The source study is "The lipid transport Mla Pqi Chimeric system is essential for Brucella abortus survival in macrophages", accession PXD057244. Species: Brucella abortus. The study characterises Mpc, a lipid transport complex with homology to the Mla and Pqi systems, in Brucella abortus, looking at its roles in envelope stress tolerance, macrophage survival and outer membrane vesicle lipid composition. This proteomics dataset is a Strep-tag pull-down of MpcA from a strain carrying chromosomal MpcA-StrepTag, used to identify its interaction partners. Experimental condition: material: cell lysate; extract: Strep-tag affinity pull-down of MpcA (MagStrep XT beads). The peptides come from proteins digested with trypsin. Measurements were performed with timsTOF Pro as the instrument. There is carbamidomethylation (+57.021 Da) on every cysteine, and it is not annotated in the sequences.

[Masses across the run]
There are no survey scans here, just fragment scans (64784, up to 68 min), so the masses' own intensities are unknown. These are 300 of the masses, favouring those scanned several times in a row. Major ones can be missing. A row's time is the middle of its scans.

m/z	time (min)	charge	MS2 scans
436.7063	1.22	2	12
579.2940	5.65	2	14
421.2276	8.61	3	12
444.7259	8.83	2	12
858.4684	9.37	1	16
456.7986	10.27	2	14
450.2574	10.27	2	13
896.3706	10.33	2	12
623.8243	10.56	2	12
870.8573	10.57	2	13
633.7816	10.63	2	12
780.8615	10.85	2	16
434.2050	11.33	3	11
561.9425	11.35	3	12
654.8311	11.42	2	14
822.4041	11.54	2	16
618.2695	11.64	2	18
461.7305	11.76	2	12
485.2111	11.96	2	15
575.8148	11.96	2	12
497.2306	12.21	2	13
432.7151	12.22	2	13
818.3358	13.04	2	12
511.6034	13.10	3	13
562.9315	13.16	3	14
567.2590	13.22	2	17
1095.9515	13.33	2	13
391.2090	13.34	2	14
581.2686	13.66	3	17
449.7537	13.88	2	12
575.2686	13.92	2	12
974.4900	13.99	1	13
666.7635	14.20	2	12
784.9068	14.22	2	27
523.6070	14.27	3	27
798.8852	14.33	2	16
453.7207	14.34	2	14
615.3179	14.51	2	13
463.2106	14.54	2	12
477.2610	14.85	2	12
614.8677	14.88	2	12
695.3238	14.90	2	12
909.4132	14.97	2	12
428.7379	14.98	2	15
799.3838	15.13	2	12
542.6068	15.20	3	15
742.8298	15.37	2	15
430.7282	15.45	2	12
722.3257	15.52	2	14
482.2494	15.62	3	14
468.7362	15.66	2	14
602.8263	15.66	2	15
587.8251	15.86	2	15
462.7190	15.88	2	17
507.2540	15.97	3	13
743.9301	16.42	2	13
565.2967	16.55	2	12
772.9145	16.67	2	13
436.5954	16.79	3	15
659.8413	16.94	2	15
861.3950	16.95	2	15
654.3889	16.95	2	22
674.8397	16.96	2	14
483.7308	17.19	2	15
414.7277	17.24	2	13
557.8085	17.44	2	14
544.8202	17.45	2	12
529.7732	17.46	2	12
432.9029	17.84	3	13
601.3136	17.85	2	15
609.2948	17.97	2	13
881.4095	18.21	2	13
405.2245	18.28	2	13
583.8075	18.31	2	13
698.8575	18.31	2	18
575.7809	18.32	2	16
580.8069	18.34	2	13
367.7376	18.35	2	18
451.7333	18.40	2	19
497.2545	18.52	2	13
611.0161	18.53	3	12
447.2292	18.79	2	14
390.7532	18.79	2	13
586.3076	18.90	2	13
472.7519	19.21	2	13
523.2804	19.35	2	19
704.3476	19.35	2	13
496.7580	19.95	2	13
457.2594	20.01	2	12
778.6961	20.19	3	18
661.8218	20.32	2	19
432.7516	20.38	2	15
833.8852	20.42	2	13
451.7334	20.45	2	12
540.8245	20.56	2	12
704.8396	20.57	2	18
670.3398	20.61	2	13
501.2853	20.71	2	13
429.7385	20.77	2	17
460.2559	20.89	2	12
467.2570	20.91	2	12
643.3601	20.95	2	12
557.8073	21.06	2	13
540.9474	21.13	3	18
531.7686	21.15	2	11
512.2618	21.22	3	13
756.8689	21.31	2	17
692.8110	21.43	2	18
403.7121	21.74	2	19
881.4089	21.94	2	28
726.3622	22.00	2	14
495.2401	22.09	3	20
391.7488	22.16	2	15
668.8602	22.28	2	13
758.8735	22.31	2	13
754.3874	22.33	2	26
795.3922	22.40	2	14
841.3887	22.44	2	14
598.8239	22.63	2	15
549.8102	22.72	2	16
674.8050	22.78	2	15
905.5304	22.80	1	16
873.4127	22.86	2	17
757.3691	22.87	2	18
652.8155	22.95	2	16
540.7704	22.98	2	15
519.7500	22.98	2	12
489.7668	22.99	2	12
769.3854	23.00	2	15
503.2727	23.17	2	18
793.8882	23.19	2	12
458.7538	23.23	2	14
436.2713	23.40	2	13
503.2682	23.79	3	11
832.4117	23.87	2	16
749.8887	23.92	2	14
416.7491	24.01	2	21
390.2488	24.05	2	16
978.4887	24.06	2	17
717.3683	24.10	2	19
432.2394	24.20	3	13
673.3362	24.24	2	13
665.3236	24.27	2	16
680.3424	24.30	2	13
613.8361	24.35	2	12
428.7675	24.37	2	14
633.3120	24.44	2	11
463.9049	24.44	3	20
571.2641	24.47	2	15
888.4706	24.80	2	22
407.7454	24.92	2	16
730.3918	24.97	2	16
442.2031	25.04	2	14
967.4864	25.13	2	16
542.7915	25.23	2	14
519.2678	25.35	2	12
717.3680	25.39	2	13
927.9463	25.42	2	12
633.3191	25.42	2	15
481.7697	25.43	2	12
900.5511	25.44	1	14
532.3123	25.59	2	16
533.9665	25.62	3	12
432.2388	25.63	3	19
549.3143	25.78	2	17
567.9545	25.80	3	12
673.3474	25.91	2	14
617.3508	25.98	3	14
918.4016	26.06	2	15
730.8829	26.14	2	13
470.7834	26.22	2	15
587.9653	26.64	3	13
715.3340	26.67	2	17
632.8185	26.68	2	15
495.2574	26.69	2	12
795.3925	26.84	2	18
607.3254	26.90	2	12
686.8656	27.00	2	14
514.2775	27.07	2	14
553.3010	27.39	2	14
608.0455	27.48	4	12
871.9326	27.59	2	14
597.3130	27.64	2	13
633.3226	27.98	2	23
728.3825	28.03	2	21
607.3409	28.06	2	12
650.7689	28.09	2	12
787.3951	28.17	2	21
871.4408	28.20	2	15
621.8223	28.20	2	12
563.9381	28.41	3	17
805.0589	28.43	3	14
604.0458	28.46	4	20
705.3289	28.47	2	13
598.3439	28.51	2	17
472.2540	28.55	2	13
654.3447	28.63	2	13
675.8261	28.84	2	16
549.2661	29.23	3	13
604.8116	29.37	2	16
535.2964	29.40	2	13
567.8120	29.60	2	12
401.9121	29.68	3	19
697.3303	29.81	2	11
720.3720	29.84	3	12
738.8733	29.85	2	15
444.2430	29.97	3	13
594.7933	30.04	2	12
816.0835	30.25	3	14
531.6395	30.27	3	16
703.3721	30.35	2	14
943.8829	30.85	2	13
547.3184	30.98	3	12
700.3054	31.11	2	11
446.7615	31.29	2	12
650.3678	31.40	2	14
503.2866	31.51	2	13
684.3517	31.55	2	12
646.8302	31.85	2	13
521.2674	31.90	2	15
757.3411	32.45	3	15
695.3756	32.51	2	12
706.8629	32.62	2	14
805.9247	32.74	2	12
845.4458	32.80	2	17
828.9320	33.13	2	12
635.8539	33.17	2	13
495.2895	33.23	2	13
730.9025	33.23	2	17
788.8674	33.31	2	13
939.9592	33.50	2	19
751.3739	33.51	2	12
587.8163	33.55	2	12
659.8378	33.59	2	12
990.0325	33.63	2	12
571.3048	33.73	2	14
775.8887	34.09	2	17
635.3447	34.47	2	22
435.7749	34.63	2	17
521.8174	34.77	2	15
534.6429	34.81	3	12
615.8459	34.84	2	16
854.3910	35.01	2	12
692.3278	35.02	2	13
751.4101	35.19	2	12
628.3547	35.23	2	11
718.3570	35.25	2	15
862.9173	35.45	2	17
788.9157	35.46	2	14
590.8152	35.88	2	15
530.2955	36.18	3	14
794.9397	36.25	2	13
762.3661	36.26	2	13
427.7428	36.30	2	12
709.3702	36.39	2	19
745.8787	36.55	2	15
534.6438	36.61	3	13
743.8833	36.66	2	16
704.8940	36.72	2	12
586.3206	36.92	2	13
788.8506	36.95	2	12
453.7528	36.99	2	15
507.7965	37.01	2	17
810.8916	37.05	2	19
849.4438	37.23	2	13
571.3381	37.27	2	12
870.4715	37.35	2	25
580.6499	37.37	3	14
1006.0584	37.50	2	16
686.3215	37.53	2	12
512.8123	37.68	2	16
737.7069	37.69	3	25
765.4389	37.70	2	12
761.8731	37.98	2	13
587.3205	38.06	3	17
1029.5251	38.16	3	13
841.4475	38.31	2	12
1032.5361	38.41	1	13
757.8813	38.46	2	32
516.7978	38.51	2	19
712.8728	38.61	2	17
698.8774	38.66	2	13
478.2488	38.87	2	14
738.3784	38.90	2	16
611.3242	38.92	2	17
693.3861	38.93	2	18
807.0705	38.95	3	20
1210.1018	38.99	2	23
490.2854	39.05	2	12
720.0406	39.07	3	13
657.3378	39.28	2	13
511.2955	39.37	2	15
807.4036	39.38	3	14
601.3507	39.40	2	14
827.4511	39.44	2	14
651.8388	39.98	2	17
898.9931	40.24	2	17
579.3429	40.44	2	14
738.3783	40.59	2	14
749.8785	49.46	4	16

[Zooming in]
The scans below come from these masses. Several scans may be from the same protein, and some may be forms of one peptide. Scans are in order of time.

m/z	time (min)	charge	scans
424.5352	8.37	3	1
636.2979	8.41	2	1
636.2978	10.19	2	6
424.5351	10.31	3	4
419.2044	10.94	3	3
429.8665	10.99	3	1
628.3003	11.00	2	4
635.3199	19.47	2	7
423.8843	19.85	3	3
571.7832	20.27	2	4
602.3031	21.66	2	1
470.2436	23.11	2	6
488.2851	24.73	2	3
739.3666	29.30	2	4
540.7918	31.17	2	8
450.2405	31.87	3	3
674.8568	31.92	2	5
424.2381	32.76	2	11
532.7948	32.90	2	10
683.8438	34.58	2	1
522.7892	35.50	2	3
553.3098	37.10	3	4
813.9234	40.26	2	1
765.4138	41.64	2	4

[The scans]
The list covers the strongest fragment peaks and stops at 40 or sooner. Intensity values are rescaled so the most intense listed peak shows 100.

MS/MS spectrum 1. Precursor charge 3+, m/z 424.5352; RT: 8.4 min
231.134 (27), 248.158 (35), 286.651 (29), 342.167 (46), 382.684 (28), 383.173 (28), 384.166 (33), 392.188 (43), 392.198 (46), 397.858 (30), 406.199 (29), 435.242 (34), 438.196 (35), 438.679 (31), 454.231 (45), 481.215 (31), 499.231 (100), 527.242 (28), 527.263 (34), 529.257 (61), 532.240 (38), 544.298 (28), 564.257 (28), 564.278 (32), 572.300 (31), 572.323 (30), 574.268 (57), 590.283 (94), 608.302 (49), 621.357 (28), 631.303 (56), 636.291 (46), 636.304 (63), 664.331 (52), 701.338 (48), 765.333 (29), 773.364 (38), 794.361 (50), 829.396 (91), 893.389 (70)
Assignments:
ion	m/z
b4	499.231
b7-CH4SO	829.396
b7	893.389
y5	636.304
b6-CH4SO	701.338
b5	636.291
y6	773.364
b7-H2O²⁺	438.196
y2	248.158
b4-H2O	481.215
b7-NH3²⁺	438.679
b6	765.333
b6²⁺	383.173
y2-NH3	231.134
Best candidate: HTM[Oxidation]LHEQMTK, probability 99%
From: Citrate synthase (gltA, Q57CZ1)

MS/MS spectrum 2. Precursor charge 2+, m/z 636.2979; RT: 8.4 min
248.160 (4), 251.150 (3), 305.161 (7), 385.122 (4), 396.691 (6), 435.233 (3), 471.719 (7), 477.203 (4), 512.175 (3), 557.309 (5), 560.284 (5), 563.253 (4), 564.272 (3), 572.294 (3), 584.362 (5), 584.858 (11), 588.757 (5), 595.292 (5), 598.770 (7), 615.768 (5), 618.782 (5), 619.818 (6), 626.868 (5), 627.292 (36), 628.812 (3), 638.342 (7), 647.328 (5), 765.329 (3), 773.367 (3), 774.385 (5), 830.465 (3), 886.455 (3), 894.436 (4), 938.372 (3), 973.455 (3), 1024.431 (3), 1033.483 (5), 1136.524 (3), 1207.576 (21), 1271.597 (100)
The same neutral mass as scan 1, in a different charge state and at about the same time. Recurring here: scan 1's b6, y2 and y6.
Assignments:
ion	m/z
prec	1271.597
prec-H2O²⁺	627.292
y8	1033.483
y2	248.160
b9²⁺	563.253
b5-CH4SO	572.294
b8	1024.431
b6	765.329
y7	886.455
y6	773.367
b4-CH4SO	435.233
Best candidate: HTM[Oxidation]LHEQMTK, probability 99%
From: Citrate synthase (gltA, Q57CZ1)

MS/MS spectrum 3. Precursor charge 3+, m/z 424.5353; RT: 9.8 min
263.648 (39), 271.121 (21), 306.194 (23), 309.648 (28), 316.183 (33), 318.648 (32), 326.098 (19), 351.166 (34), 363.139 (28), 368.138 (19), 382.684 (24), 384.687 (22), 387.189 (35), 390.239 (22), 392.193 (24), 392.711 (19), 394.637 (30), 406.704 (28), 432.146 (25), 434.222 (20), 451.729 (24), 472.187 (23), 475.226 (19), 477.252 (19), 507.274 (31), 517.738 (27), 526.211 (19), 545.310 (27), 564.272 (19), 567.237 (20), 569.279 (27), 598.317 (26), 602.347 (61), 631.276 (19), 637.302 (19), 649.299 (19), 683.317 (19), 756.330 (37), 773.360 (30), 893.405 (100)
Assignments:
ion	m/z
b7	893.405
y6-NH3	756.330
y6²⁺	387.189
b5²⁺	318.648
y6	773.360
b5-H2O²⁺	309.648
b3-H2O	368.138
int. HEQM	526.211
Best candidate: HTM[Oxidation]LHEQMTK, probability 85%
From: Citrate synthase (gltA, Q57CZ1)

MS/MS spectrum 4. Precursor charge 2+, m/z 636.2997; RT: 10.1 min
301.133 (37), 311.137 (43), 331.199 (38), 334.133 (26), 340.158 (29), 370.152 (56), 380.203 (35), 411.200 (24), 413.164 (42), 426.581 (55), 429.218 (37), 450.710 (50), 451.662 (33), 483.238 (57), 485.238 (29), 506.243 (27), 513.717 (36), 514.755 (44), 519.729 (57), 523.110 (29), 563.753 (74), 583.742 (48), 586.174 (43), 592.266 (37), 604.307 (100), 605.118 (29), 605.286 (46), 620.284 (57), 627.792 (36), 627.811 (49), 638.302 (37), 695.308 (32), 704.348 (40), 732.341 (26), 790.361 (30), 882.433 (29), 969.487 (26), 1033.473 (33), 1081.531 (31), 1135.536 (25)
Assignments:
ion	m/z
b4	483.238
b3	370.152
y3-CH4SO	331.199
prec-NH3²⁺	627.792
y8	1033.473
y8-CH4SO	969.487
Best candidate: HTMLHEQM[Oxidation]TK, probability 90%
From: Citrate synthase (gltA, Q57CZ1)

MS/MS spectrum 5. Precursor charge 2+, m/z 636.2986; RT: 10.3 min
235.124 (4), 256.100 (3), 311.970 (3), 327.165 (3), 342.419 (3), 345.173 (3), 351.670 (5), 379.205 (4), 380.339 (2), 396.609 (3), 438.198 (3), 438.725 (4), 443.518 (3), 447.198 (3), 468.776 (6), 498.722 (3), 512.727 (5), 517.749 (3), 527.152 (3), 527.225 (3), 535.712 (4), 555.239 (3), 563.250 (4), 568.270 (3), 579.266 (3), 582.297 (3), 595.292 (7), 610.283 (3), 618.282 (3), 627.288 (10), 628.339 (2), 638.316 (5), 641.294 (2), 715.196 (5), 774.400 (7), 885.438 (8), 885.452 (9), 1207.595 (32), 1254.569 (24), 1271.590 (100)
Assignments:
ion	m/z
prec	1271.590
prec-H2O²⁺	627.288
b8²⁺	512.727
y3	379.205
b9²⁺	563.250
b5-H2O	618.282
b7-H2O²⁺	438.198
b7²⁺	447.198
Best candidate: HTM[Oxidation]LHEQMTK, probability 90%
From: Citrate synthase (gltA, Q57CZ1)

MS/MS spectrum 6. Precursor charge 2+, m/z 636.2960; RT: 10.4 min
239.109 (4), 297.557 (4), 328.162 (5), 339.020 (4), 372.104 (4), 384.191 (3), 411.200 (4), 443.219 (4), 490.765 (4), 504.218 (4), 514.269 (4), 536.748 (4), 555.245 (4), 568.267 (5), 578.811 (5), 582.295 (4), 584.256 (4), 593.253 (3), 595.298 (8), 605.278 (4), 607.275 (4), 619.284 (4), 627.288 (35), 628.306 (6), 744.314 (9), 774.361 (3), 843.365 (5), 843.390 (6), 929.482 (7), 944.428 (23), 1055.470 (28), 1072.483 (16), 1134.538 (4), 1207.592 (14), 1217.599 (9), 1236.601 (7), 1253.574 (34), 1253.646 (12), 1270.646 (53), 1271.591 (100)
Assignments:
ion	m/z
prec	1271.591
prec-H2O²⁺	627.288
y5-NH3	619.284
y9	1134.538
Best candidate: HTM[Oxidation]LHEQMTK, probability 45% or HTMLHEQM[Oxidation]TK, probability 15%
Too few site-determining ions to place the modification firmly.
From: Citrate synthase (gltA, Q57CZ1), if the peptide is right

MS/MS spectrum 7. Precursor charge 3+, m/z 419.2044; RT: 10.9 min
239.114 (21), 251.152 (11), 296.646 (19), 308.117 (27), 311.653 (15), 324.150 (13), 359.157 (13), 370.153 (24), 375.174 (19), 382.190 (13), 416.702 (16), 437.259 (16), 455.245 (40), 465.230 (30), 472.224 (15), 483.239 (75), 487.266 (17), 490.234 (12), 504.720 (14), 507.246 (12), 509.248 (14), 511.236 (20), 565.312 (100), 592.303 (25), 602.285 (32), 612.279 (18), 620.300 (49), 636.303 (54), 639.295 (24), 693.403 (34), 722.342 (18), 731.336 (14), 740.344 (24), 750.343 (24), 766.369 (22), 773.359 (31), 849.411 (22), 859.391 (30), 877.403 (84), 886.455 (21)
Compared with scan 1, the neutral mass is about 15.99 Da lighter. Shared peaks include that scan's y5 and y6. Moved by the same mass, divided by the ion's charge: that scan's b4 to 483.239, b5 to 620.300, b6²⁺ to 375.174, b7 to 877.403.
Assignments:
ion	m/z
b7	877.403
b4	483.239
y5	636.303
b5	620.300
a4	455.245
b5-H2O	602.285
y6	773.359
b4-H2O	465.230
b7-H2O	859.391
a5	592.303
b3	370.153
a7	849.411
y7	886.455
b2	239.114
int. MLHE	511.236
b6²⁺	375.174
y8²⁺	509.248
b8²⁺	504.720
b6-H2O	731.336
int. MLH	382.190
y4-NH3	490.234
int. LH	251.152
Best candidate: HTMLHEQMTK, probability 99%
From: Citrate synthase (gltA, Q57CZ1)

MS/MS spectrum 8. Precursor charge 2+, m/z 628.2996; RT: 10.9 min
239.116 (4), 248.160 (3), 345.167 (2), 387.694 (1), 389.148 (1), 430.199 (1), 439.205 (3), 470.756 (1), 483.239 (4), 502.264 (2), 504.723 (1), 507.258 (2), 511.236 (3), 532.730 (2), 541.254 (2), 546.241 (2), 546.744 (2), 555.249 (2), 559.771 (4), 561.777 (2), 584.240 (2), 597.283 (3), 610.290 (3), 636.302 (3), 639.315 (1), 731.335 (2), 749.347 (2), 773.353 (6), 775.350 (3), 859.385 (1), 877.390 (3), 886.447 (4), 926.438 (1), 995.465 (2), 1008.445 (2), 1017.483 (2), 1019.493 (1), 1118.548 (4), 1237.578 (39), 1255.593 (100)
Same neutral mass as scan 7, in a different charge state and at about the same time. Shared peaks include scan 7's b2, b4, b7, b8²⁺, y5, y6 and y7.
Assignments:
ion	m/z
prec	1255.593
y6	773.353
b2	239.116
y9²⁺	559.771
y7	886.447
b4	483.239
y9	1118.548
b7	877.390
int. MLHE	511.236
y5	636.302
b7²⁺	439.205
y2	248.160
y8	1017.483
b9-NH3²⁺	546.744
b9²⁺	555.249
y4	507.258
b6-H2O	731.335
b6	749.347
b8	1008.445
b9-H2O²⁺	546.241
b7-H2O²⁺	430.199
int. EQM	389.148
b7-H2O	859.385
b8²⁺	504.723
Best candidate: HTMLHEQMTK, probability 99%
From: Citrate synthase (gltA, Q57CZ1)

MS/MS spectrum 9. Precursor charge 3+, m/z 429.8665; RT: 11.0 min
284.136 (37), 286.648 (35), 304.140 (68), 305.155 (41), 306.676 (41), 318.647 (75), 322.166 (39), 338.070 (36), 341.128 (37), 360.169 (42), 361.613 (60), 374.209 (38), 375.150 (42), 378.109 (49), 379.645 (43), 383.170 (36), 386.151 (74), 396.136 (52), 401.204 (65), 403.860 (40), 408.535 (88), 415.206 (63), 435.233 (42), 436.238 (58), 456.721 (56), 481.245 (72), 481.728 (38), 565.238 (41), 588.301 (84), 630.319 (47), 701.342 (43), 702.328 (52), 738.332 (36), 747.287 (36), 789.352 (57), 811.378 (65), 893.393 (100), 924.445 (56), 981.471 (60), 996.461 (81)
Relative to scan 3, the neutral mass is about 15.99 Da heavier. Recurring here: scan 3's b5²⁺ and b7. Shifted by that mass: that scan's y6 to 789.352.
Assignments:
ion	m/z
b7	893.393
prec-CH4SO³⁺	408.535
y5-CH4SO	588.301
b5²⁺	318.647
b3	386.151
y6	789.352
b4-CH4SO	435.233
b6²⁺	383.170
Best candidate: HTM[Oxidation]LHEQM[Oxidation]TK, probability 98%
From: Citrate synthase (gltA, Q57CZ1)

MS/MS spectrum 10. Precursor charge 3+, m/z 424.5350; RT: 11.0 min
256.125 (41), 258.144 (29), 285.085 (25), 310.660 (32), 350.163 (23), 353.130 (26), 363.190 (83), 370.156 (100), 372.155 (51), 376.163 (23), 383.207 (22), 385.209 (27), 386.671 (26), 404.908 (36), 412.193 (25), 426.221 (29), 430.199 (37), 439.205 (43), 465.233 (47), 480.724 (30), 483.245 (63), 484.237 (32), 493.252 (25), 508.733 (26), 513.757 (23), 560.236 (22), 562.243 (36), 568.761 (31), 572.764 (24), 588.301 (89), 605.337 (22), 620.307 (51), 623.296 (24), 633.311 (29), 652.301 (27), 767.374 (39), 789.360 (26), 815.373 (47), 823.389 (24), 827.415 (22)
Compared with scan 7, the neutral mass is about 15.99 Da heavier. Recurring here: that scan's b3, b4 and b5. Shifted by that mass: that scan's y5 to 652.301, y6 to 789.360.
Assignments:
ion	m/z
b3	370.156
y5-CH4SO	588.301
b4	483.245
b5	620.307
b4-H2O	465.233
b7²⁺	439.205
b7-H2O²⁺	430.199
y5	652.301
y6-NH3²⁺	386.671
y8-NH3²⁺	508.733
y6	789.360
Best candidate: HTMLHEQM[Oxidation]TK, probability 90%
From: Citrate synthase (gltA, Q57CZ1)

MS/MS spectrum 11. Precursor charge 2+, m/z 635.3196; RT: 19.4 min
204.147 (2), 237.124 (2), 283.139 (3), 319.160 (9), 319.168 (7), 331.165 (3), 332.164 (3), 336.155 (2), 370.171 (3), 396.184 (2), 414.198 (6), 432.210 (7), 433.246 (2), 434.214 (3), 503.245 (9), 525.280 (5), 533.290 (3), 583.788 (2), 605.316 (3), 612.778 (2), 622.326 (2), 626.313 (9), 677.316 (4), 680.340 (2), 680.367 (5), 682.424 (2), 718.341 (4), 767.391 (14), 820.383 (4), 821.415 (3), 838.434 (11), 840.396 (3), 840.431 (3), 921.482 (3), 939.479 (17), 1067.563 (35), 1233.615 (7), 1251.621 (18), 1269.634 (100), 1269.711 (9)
Assignments:
ion	m/z
prec	1269.634
y10	1067.563
y9	939.479
y7	767.391
y8	838.434
prec-H2O²⁺	626.313
b5	503.245
y3	319.160
b4	432.210
b4-H2O	414.198
y6	680.367
y10-H2O²⁺	525.280
b8-H2O	820.383
y9-H2O	921.482
y8-NH3	821.415
y5	533.290
b3	331.165
int. SFT	336.155
Best candidate: SDKTASFTLDGK, probability 99%
From: Citrate synthase (gltA, Q57CZ1)

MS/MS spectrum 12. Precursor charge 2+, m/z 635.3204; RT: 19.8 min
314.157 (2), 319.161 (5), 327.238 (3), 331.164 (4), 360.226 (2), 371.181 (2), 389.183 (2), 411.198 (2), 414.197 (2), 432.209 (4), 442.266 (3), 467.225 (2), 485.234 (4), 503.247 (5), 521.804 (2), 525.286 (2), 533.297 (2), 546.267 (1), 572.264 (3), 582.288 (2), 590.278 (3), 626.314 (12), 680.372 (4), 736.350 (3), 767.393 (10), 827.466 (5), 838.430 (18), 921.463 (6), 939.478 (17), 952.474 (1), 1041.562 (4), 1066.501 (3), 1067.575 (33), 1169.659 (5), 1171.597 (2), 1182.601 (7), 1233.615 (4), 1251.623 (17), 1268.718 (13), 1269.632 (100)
Same precursor as scan 11 and at about the same time. Shared peaks include scan 11's b4, b5, y3, y5, y7, y8, y9 and y10.
Assignments:
ion	m/z
prec	1269.632
y10	1067.575
y8	838.430
y9	939.478
prec-H2O²⁺	626.314
y7	767.393
y11	1182.601
y9-H2O	921.463
y3	319.161
b5	503.247
b3	331.164
b4	432.209
b5-H2O	485.234
b6-H2O	572.264
b6	590.278
b10	1066.501
b4-H2O	414.197
y5	533.297
y10-H2O²⁺	525.286
Best candidate: SDKTASFTLDGK, probability 99%
From: Citrate synthase (gltA, Q57CZ1)

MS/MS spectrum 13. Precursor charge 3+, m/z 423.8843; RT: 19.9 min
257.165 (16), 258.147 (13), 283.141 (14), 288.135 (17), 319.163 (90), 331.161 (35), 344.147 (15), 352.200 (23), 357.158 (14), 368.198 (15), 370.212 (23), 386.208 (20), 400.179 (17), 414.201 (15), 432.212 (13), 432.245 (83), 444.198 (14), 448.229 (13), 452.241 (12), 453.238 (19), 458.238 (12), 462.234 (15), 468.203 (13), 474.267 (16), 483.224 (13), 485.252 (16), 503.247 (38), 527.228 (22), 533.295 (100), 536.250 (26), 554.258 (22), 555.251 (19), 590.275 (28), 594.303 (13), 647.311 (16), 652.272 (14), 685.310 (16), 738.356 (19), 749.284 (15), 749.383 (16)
Same neutral mass as scan 12, at another charge and at about the same time. Shared peaks include scan 12's b3, b4, b5, b6, y3 and y5.
Assignments:
ion	m/z
y5	533.295
y3	319.163
y4	432.245
b5	503.247
b3	331.161
b6	590.275
y7-H2O	749.383
b4-H2O	414.201
y5-H2O²⁺	258.147
b4	432.212
Best candidate: SDKTASFTLDGK, probability 99%
From: Citrate synthase (gltA, Q57CZ1)

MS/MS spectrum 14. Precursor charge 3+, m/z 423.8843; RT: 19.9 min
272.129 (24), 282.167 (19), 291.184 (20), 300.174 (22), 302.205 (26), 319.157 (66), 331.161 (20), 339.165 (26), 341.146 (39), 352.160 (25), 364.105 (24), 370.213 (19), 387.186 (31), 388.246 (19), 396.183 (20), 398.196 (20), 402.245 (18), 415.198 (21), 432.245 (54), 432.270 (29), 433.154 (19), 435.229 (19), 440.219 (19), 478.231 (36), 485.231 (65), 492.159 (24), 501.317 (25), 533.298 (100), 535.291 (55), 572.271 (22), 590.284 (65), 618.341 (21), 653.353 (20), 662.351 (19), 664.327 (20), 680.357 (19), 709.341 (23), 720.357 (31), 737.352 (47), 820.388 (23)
Same precursor as scan 13 and at about the same time. Recurring here: that scan's b3, b6, y3, y4 and y5.
Assignments:
ion	m/z
y5	533.298
y3	319.157
b5-H2O	485.231
b6	590.284
y4	432.245
b7	737.352
int. TLDG	387.186
b8-H2O	820.388
b6-H2O	572.271
b3	331.161
y6-H2O	662.351
y6	680.357
Best candidate: SDKTASFTLDGK, probability 90%
From: Citrate synthase (gltA, Q57CZ1)

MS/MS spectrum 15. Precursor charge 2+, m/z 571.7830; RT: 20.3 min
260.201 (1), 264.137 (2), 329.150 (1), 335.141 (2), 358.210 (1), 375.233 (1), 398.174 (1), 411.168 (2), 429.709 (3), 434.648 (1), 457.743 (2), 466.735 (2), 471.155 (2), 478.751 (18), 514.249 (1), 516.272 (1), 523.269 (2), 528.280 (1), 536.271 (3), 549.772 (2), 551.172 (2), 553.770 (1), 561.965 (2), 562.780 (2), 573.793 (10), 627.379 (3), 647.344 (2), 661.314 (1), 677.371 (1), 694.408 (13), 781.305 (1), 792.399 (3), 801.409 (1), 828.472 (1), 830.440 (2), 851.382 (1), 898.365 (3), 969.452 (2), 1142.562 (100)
Assignments:
ion	m/z
prec	1142.562
y7²⁺	478.751
y5	694.408
y6-NH3	792.399
y8²⁺	536.271
prec-H2O²⁺	562.780
y5-NH3	677.371
y3	375.233
y3-NH3	358.210
Best candidate: ADFDYRVTR, probability 95%
From: Citrate synthase (gltA, Q57CZ1)

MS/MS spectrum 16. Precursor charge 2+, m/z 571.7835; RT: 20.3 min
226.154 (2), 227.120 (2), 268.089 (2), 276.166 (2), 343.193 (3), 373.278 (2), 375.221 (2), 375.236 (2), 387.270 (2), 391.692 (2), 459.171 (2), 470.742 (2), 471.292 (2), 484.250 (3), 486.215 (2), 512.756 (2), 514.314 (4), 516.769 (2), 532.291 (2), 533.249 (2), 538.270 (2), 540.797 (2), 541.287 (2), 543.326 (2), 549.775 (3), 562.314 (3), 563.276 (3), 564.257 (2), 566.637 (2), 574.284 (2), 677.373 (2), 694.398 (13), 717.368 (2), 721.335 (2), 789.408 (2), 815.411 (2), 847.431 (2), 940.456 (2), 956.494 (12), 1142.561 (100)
Assignments:
ion	m/z
prec	1142.561
y5	694.398
y7	956.494
y4-NH3	514.314
prec-NH3²⁺	563.276
y2	276.166
y3	375.236
y5-NH3	677.373
Best candidate: ADFDYRVTR, probability 99%
From: Citrate synthase (gltA, Q57CZ1)

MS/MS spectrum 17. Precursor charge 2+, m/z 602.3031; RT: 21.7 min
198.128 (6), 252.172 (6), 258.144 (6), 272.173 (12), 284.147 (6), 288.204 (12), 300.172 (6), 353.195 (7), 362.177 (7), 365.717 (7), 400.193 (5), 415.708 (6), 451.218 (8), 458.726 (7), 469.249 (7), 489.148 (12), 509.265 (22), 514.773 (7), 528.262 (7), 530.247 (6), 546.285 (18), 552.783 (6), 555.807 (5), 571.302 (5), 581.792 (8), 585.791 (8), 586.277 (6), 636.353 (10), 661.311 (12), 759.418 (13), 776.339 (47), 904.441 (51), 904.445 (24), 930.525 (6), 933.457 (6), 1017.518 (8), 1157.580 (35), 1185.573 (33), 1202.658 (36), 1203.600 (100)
Assignments:
ion	m/z
prec	1203.600
y7	904.441
y6	776.339
y8²⁺	509.265
y4	546.285
y5	661.311
a2	272.173
y2	288.204
int. DDEE	489.148
y8	1017.518
b2	300.172
Best candidate: WLKDDEELR, probability 99%
From: Polar-differentiation response regulator DivK (divK, Q7BBW0)

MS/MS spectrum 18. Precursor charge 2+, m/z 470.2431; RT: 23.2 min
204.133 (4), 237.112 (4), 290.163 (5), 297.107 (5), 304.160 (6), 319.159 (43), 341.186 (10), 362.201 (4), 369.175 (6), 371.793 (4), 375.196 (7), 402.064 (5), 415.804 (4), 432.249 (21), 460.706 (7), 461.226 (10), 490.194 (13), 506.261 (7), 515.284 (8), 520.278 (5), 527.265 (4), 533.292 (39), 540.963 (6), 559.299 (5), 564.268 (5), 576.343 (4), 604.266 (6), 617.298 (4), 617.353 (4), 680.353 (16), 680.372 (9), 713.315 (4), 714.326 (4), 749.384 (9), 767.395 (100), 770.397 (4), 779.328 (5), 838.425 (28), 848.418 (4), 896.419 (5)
Against scan 11, this peptide measures about 330.15 Da lighter. Shared peaks include scan 11's y3, y5, y6, y7 and y8.
Assignments:
ion	m/z
y7	767.395
y3	319.159
y5	533.292
y8	838.425
y4	432.249
y6	680.353
prec-H2O²⁺	461.226
y7-H2O	749.384
y5-H2O	515.284
y7-H2O²⁺	375.196
y2	204.133
Best candidate: TASFTLDGK, probability 99%
From: Citrate synthase (gltA, Q57CZ1)

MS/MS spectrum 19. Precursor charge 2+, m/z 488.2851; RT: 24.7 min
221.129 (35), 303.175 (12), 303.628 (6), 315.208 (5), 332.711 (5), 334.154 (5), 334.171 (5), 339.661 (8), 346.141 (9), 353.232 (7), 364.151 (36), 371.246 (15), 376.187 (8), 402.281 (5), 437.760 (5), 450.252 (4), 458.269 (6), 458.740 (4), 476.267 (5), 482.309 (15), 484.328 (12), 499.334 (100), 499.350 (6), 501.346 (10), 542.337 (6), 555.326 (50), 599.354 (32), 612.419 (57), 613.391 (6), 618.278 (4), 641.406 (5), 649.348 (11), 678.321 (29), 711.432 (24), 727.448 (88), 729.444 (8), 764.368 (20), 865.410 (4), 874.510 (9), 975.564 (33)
Assignments:
ion	m/z
y4	499.334
y6	727.448
y5	612.419
b3	364.151
a2	221.129
prec	975.564
y4-NH3	482.309
b3-H2O	346.141
y7	874.510
int. FDL	376.187
int. PVR	353.232
y3	402.281
y7²⁺	437.760
Best candidate: TFDLPVRK, probability 99%
From: Citrate synthase (gltA, Q57CZ1)

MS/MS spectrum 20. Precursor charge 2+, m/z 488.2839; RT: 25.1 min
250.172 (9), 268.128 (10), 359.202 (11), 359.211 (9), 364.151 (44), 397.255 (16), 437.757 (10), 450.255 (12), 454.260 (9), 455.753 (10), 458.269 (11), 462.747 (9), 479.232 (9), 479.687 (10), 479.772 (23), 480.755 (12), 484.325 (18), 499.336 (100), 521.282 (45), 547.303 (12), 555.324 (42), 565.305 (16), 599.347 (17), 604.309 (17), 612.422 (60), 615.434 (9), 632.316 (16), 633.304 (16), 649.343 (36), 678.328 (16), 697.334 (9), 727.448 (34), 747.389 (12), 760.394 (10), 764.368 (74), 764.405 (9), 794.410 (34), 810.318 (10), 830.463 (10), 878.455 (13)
Same precursor as scan 19 and at about the same time. Recurring here: scan 19's b3, y4, y5, y6 and y7²⁺.
Assignments:
ion	m/z
y4	499.336
y5	612.422
b3	364.151
y6	727.448
prec-NH3²⁺	479.772
y7²⁺	437.757
y4²⁺	250.172
Best candidate: TFDLPVRK, probability 98%
From: Citrate synthase (gltA, Q57CZ1)

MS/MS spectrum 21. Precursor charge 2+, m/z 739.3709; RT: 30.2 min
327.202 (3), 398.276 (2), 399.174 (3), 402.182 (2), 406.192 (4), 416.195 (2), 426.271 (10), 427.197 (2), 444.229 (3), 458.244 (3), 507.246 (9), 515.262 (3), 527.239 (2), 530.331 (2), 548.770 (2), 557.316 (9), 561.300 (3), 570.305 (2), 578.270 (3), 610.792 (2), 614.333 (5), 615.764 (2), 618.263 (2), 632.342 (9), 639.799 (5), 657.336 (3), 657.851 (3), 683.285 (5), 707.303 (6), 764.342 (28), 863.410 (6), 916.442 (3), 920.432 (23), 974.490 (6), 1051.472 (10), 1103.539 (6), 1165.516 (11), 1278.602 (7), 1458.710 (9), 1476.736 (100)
Assignments: -
Best candidate: unidentified
Several fragments fit a peptide of similar m/z: VVLNMGVGEATGDSK, 2+, precursor 738.87. Ions: y4 406.192, b4 426.271, b6 614.333, y8 764.342, y9 863.410, y10 920.432, y11 1051.472, y12 1165.516, y13 1278.602

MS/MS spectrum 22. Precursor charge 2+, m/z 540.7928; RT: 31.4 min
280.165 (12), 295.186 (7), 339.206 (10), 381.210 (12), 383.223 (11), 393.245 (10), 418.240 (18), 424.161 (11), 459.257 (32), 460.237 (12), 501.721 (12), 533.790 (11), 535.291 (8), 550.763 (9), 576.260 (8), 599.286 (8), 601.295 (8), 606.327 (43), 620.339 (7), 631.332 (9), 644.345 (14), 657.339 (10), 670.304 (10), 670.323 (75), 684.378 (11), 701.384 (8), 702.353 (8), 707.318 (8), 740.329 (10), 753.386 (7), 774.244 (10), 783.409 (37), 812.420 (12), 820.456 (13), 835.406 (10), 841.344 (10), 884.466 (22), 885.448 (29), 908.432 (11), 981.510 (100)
Assignments:
ion	m/z
y9	981.510
y6	670.323
y6-CH4SO	606.327
y7	783.409
y8-CH4SO	820.456
y3	381.210
b3-H2O	280.165
y5	599.286
y5-CH4SO	535.291
Best candidate: VPTLAAM[Oxidation]AYK, probability 99%
From: Citrate synthase (gltA, Q57CZ1)

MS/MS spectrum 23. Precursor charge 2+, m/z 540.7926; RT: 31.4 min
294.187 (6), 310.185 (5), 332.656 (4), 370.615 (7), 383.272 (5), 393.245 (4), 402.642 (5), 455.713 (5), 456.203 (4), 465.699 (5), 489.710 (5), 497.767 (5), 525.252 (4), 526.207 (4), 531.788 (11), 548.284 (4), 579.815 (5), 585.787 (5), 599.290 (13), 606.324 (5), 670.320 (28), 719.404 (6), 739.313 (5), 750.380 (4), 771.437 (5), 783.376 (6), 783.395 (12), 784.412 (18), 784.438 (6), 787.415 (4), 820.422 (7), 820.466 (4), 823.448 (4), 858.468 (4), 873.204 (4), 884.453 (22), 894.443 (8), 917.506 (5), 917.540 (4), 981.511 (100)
The same precursor as scan 22 and at about the same time. Recurring here: that scan's y5, y6, y7 and y9.
Assignments:
ion	m/z
y9	981.511
y6	670.320
y8	884.453
y5	599.290
y7	783.395
prec-H2O²⁺	531.788
y7-CH4SO	719.404
y6-CH4SO	606.324
y9-CH4SO	917.506
b4-H2O	393.245
Best candidate: VPTLAAM[Oxidation]AYK, probability 99%
From: Citrate synthase (gltA, Q57CZ1)

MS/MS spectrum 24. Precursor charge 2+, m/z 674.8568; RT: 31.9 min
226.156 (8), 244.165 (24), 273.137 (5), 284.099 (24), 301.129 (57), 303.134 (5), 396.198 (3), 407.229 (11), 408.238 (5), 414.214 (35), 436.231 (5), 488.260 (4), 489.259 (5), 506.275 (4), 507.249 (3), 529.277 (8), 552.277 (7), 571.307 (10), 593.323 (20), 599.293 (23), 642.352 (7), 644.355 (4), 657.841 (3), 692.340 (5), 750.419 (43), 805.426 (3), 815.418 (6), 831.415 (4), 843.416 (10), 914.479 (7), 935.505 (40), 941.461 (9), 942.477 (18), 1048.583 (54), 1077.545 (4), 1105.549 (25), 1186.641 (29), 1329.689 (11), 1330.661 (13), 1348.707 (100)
Assignments:
ion	m/z
prec	1348.707
b2	301.129
y9	1048.583
y6	750.419
y8	935.505
b3	414.214
b9	1105.549
y2	244.165
b5	599.293
y10²⁺	593.323
b8	942.477
y3	407.229
b7	843.416
y2-H2O	226.156
a7	815.418
a2	273.137
int. HIGQ	436.231
a9	1077.545
b3-H2O	396.198
Best candidate: YHIGQPFVYPK, probability 99%
From: Citrate synthase (gltA, Q57CZ1)

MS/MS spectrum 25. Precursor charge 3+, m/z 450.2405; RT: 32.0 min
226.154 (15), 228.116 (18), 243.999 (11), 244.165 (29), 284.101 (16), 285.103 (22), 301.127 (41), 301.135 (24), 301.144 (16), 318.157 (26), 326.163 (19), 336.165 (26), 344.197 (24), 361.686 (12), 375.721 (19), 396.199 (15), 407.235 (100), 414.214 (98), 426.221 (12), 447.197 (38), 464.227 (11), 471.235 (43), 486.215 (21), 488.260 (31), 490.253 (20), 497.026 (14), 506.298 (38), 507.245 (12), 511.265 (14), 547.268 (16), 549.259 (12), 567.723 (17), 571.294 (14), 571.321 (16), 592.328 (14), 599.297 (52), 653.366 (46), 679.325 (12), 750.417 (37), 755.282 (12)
Same neutral mass as scan 24, in a different charge state and at about the same time. Shared peaks include scan 24's b2, b3, b5, y2, y3 and y6.
Assignments:
ion	m/z
y3	407.235
b3	414.214
b5	599.297
y5	653.366
b4	471.235
b2	301.127
y4	506.298
y6	750.417
y2	244.165
int. PFV	344.197
b3-H2O	396.199
y2-H2O	226.154
b6-NH3	679.325
Best candidate: YHIGQPFVYPK, probability 99%
From: Citrate synthase (gltA, Q57CZ1)

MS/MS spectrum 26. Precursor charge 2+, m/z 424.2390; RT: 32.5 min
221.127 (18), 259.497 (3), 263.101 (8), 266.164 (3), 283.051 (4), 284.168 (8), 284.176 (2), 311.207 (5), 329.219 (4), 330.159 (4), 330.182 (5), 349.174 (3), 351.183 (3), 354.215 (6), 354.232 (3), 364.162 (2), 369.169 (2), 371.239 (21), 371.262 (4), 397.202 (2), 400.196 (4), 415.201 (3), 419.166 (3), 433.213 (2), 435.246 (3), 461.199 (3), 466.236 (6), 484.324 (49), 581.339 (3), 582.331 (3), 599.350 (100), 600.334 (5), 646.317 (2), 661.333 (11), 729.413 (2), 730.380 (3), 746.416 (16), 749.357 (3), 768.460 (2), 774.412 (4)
Relative to scan 20, this peptide measures about 128.09 Da lighter. Moved by the same mass: scan 20's y4 to 371.239 (y3 here), y5 to 484.324 (y4 here), y6 to 599.350 (y5 here).
Assignments:
ion	m/z
y5	599.350
y4	484.324
y3	371.239
a2	221.127
y6	746.416
int. FD	263.101
y3-NH3	354.215
y5-H2O	581.339
y5-NH3	582.331
Best candidate: TFDLPVR, probability 99%
From: Citrate synthase (gltA, Q57CZ1)

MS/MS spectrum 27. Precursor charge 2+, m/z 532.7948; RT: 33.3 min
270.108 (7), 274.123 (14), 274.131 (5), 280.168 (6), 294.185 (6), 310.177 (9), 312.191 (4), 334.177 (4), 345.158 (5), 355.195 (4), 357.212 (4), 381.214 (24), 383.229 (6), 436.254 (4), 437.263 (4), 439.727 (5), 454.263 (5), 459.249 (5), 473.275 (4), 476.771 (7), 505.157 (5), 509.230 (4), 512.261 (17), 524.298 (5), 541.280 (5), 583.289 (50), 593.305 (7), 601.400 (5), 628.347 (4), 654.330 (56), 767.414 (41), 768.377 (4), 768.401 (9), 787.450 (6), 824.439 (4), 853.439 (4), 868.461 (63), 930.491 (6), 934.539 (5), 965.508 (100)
Relative to scan 23, this peptide measures about 16.00 Da lighter. Moved by the same mass: scan 23's y5 to 583.289, y6 to 654.330, y7 to 767.414, y8 to 868.461, y9 to 965.508.
Assignments:
ion	m/z
y9	965.508
y8	868.461
y6	654.330
y5	583.289
y7	767.414
y3	381.214
int. AAM	274.123
y2	310.177
b3-H2O	280.168
int. PTLA	383.229
int. AAMA	345.158
int. PTLAA	454.263
int. PTL	312.191
int. TLAA	357.212
Best candidate: VPTLAAMAYK, probability 99%
From: Citrate synthase (gltA, Q57CZ1)

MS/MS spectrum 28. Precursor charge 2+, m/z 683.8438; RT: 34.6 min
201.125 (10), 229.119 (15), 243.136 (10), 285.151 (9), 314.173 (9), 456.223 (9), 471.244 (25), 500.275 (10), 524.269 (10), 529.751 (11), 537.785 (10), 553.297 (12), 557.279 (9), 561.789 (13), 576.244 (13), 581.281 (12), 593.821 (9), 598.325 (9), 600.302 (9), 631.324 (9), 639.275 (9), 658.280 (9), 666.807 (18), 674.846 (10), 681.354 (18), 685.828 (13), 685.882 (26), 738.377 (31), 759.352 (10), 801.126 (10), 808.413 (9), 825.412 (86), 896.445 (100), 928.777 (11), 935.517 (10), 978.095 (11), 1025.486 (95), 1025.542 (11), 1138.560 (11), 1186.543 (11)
Assignments:
ion	m/z
y8	896.445
y9	1025.486
y7	825.412
y6	738.377
b4	471.244
y5	681.354
b2	229.119
y10	1138.560
b5-H2O	524.269
a2	201.125
prec-H2O²⁺	674.846
y4-H2O	500.275
int. IEA	314.173
Best candidate: DLIEASGYETIR, probability 99%
From: Polar-differentiation response regulator DivK (divK, Q7BBW0)

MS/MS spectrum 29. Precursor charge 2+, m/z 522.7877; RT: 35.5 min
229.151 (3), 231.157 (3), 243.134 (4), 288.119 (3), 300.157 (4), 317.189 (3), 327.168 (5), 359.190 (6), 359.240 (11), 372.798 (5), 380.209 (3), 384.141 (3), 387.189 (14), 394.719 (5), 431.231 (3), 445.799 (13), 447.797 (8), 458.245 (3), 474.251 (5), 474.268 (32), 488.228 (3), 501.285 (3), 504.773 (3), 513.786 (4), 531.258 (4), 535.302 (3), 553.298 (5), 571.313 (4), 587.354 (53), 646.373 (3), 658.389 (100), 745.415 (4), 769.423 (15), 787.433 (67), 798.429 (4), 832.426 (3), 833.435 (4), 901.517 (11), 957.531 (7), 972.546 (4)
Assignments:
ion	m/z
y6	658.389
y7	787.433
y5	587.354
y4	474.268
y7-H2O	769.423
b4	387.189
y3	359.240
y9	957.531
a4	359.190
b6-H2O	553.298
b6	571.313
int. LE	243.134
int. GLE	300.157
prec-H2O²⁺	513.786
Best candidate: SGLEALDLAR, probability 99%
From: Polar-differentiation response regulator DivK (divK, Q7BBW0)

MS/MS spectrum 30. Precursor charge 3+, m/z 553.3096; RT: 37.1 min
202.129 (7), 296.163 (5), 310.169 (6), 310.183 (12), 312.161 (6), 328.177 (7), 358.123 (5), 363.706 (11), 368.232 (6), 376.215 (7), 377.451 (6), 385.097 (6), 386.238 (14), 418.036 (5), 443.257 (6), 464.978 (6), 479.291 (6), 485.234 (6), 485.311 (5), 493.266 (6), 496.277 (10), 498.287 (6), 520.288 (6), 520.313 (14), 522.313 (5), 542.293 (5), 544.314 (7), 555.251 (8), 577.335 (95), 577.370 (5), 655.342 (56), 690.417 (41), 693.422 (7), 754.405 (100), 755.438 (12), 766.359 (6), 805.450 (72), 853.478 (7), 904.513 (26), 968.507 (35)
Assignments:
ion	m/z
b8	754.405
y5	577.335
y7	805.450
b7	655.342
y6	690.417
b10	968.507
y8	904.513
y4	520.313
b4	386.238
b7²⁺	328.177
b9	853.478
b5	443.257
b4-H2O	368.232
Best candidate: KGTVGPDVVDIGPLYK, probability 99%
From: Citrate synthase (gltA, Q57CZ1)

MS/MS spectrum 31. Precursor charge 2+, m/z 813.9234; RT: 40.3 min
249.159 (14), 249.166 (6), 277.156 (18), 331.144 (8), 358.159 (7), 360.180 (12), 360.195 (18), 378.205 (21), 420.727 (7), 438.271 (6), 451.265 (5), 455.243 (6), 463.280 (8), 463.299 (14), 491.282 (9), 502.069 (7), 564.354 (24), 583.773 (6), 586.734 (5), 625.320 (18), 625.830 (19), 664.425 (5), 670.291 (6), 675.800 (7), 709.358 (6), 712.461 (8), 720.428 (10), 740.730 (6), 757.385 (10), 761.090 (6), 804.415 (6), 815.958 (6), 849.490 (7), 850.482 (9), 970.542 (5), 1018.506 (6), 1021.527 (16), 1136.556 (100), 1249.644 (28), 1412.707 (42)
Assignments:
ion	m/z
y10	1136.556
y12	1412.707
y11	1249.644
y4	564.354
b3	378.205
int. YI	277.156
y11²⁺	625.320
b3-H2O	360.195
y9	1021.527
int. YI-CO	249.159
y6	720.428
y13²⁺	757.385
b4	491.282
y7	849.490
y3	451.265
Best candidate: ITYIDGDEGVLLYR, probability 99%
From: Citrate synthase (gltA, Q57CZ1)

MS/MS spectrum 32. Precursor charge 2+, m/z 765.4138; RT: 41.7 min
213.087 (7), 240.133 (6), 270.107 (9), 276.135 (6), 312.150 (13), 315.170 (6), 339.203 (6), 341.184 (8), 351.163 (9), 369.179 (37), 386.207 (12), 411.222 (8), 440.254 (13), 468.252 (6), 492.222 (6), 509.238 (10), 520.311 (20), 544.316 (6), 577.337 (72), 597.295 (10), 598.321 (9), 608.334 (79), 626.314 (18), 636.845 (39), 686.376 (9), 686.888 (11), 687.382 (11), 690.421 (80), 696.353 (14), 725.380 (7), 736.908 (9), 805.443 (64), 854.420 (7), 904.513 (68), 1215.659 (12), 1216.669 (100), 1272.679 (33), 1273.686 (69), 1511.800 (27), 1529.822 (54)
Relative to scan 30, the neutral mass is about 128.09 Da lighter. The peaks in common include that scan's y4, y5, y6, y7 and y8. Moved by the same mass: that scan's b5 to 315.170 (b4 here), b8 to 626.314 (b7 here), b9 to 725.380 (b8 here).
Assignments:
ion	m/z
y6	690.421
y11²⁺	608.334
y5	577.337
y8	904.513
y7	805.443
prec	1529.822
y12²⁺	636.845
int. VGPD	369.179
y12	1272.679
y4	520.311
b7	626.314
y11	1215.659
b6-H2O	509.238
a7	598.321
y13²⁺	686.376
int. GPD	270.107
y14²⁺	736.908
int. PDVV	411.222
b8	725.380
int. PD	213.087
b3-H2O	240.133
b4	315.170
Best candidate: GTVGPDVVDIGPLYK, probability 99%
From: Citrate synthase (gltA, Q57CZ1)

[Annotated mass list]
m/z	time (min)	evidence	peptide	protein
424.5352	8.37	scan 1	HTM[Oxidation]LHEQMTK	gltA
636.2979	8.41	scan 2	HTM[Oxidation]LHEQMTK	gltA
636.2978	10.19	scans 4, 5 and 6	HTMLHEQM[Oxidation]TK	gltA
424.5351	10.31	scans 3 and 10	HTMLHEQM[Oxidation]TK	gltA
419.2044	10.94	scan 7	HTMLHEQMTK	gltA
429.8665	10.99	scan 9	HTM[Oxidation]LHEQM[Oxidation]TK	gltA
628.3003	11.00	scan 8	HTMLHEQMTK	gltA
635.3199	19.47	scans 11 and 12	SDKTASFTLDGK	gltA
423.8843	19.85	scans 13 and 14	SDKTASFTLDGK	gltA
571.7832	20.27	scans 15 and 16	ADFDYRVTR	gltA
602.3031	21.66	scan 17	WLKDDEELR	divK
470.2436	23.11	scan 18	TASFTLDGK	gltA
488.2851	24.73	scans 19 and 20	TFDLPVRK	gltA
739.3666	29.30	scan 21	unassigned	-
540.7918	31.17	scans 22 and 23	VPTLAAM[Oxidation]AYK	gltA
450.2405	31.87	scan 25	YHIGQPFVYPK	gltA
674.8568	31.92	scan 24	YHIGQPFVYPK	gltA
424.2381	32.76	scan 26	TFDLPVR	gltA
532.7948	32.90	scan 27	VPTLAAMAYK	gltA
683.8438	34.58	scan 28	DLIEASGYETIR	divK
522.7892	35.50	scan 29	SGLEALDLAR	divK
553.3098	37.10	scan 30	KGTVGPDVVDIGPLYK	gltA
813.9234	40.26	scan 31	ITYIDGDEGVLLYR	gltA
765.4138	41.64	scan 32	GTVGPDVVDIGPLYK	gltA

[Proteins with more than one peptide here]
- Scans 1, 2, 3, 4, 5, 7, 8, 9, 10, 11, 12, 13, 14, 15, 16, 18, 19, 20, 22, 23, 24, 25, 26, 27, 30, 31 and 32: 11 peptides of Citrate synthase (gltA, Q57CZ1). These scans cover residues 2-36, 57-70, 102-120 and 169-189 of its 430 residues. Scan 6 may belong here too.
- Scans 17, 28 and 29: 3 peptides of Polar-differentiation response regulator DivK (divK, Q7BBW0). These scans cover residues 20-31, 34-43 and 67-75 of its 123 residues.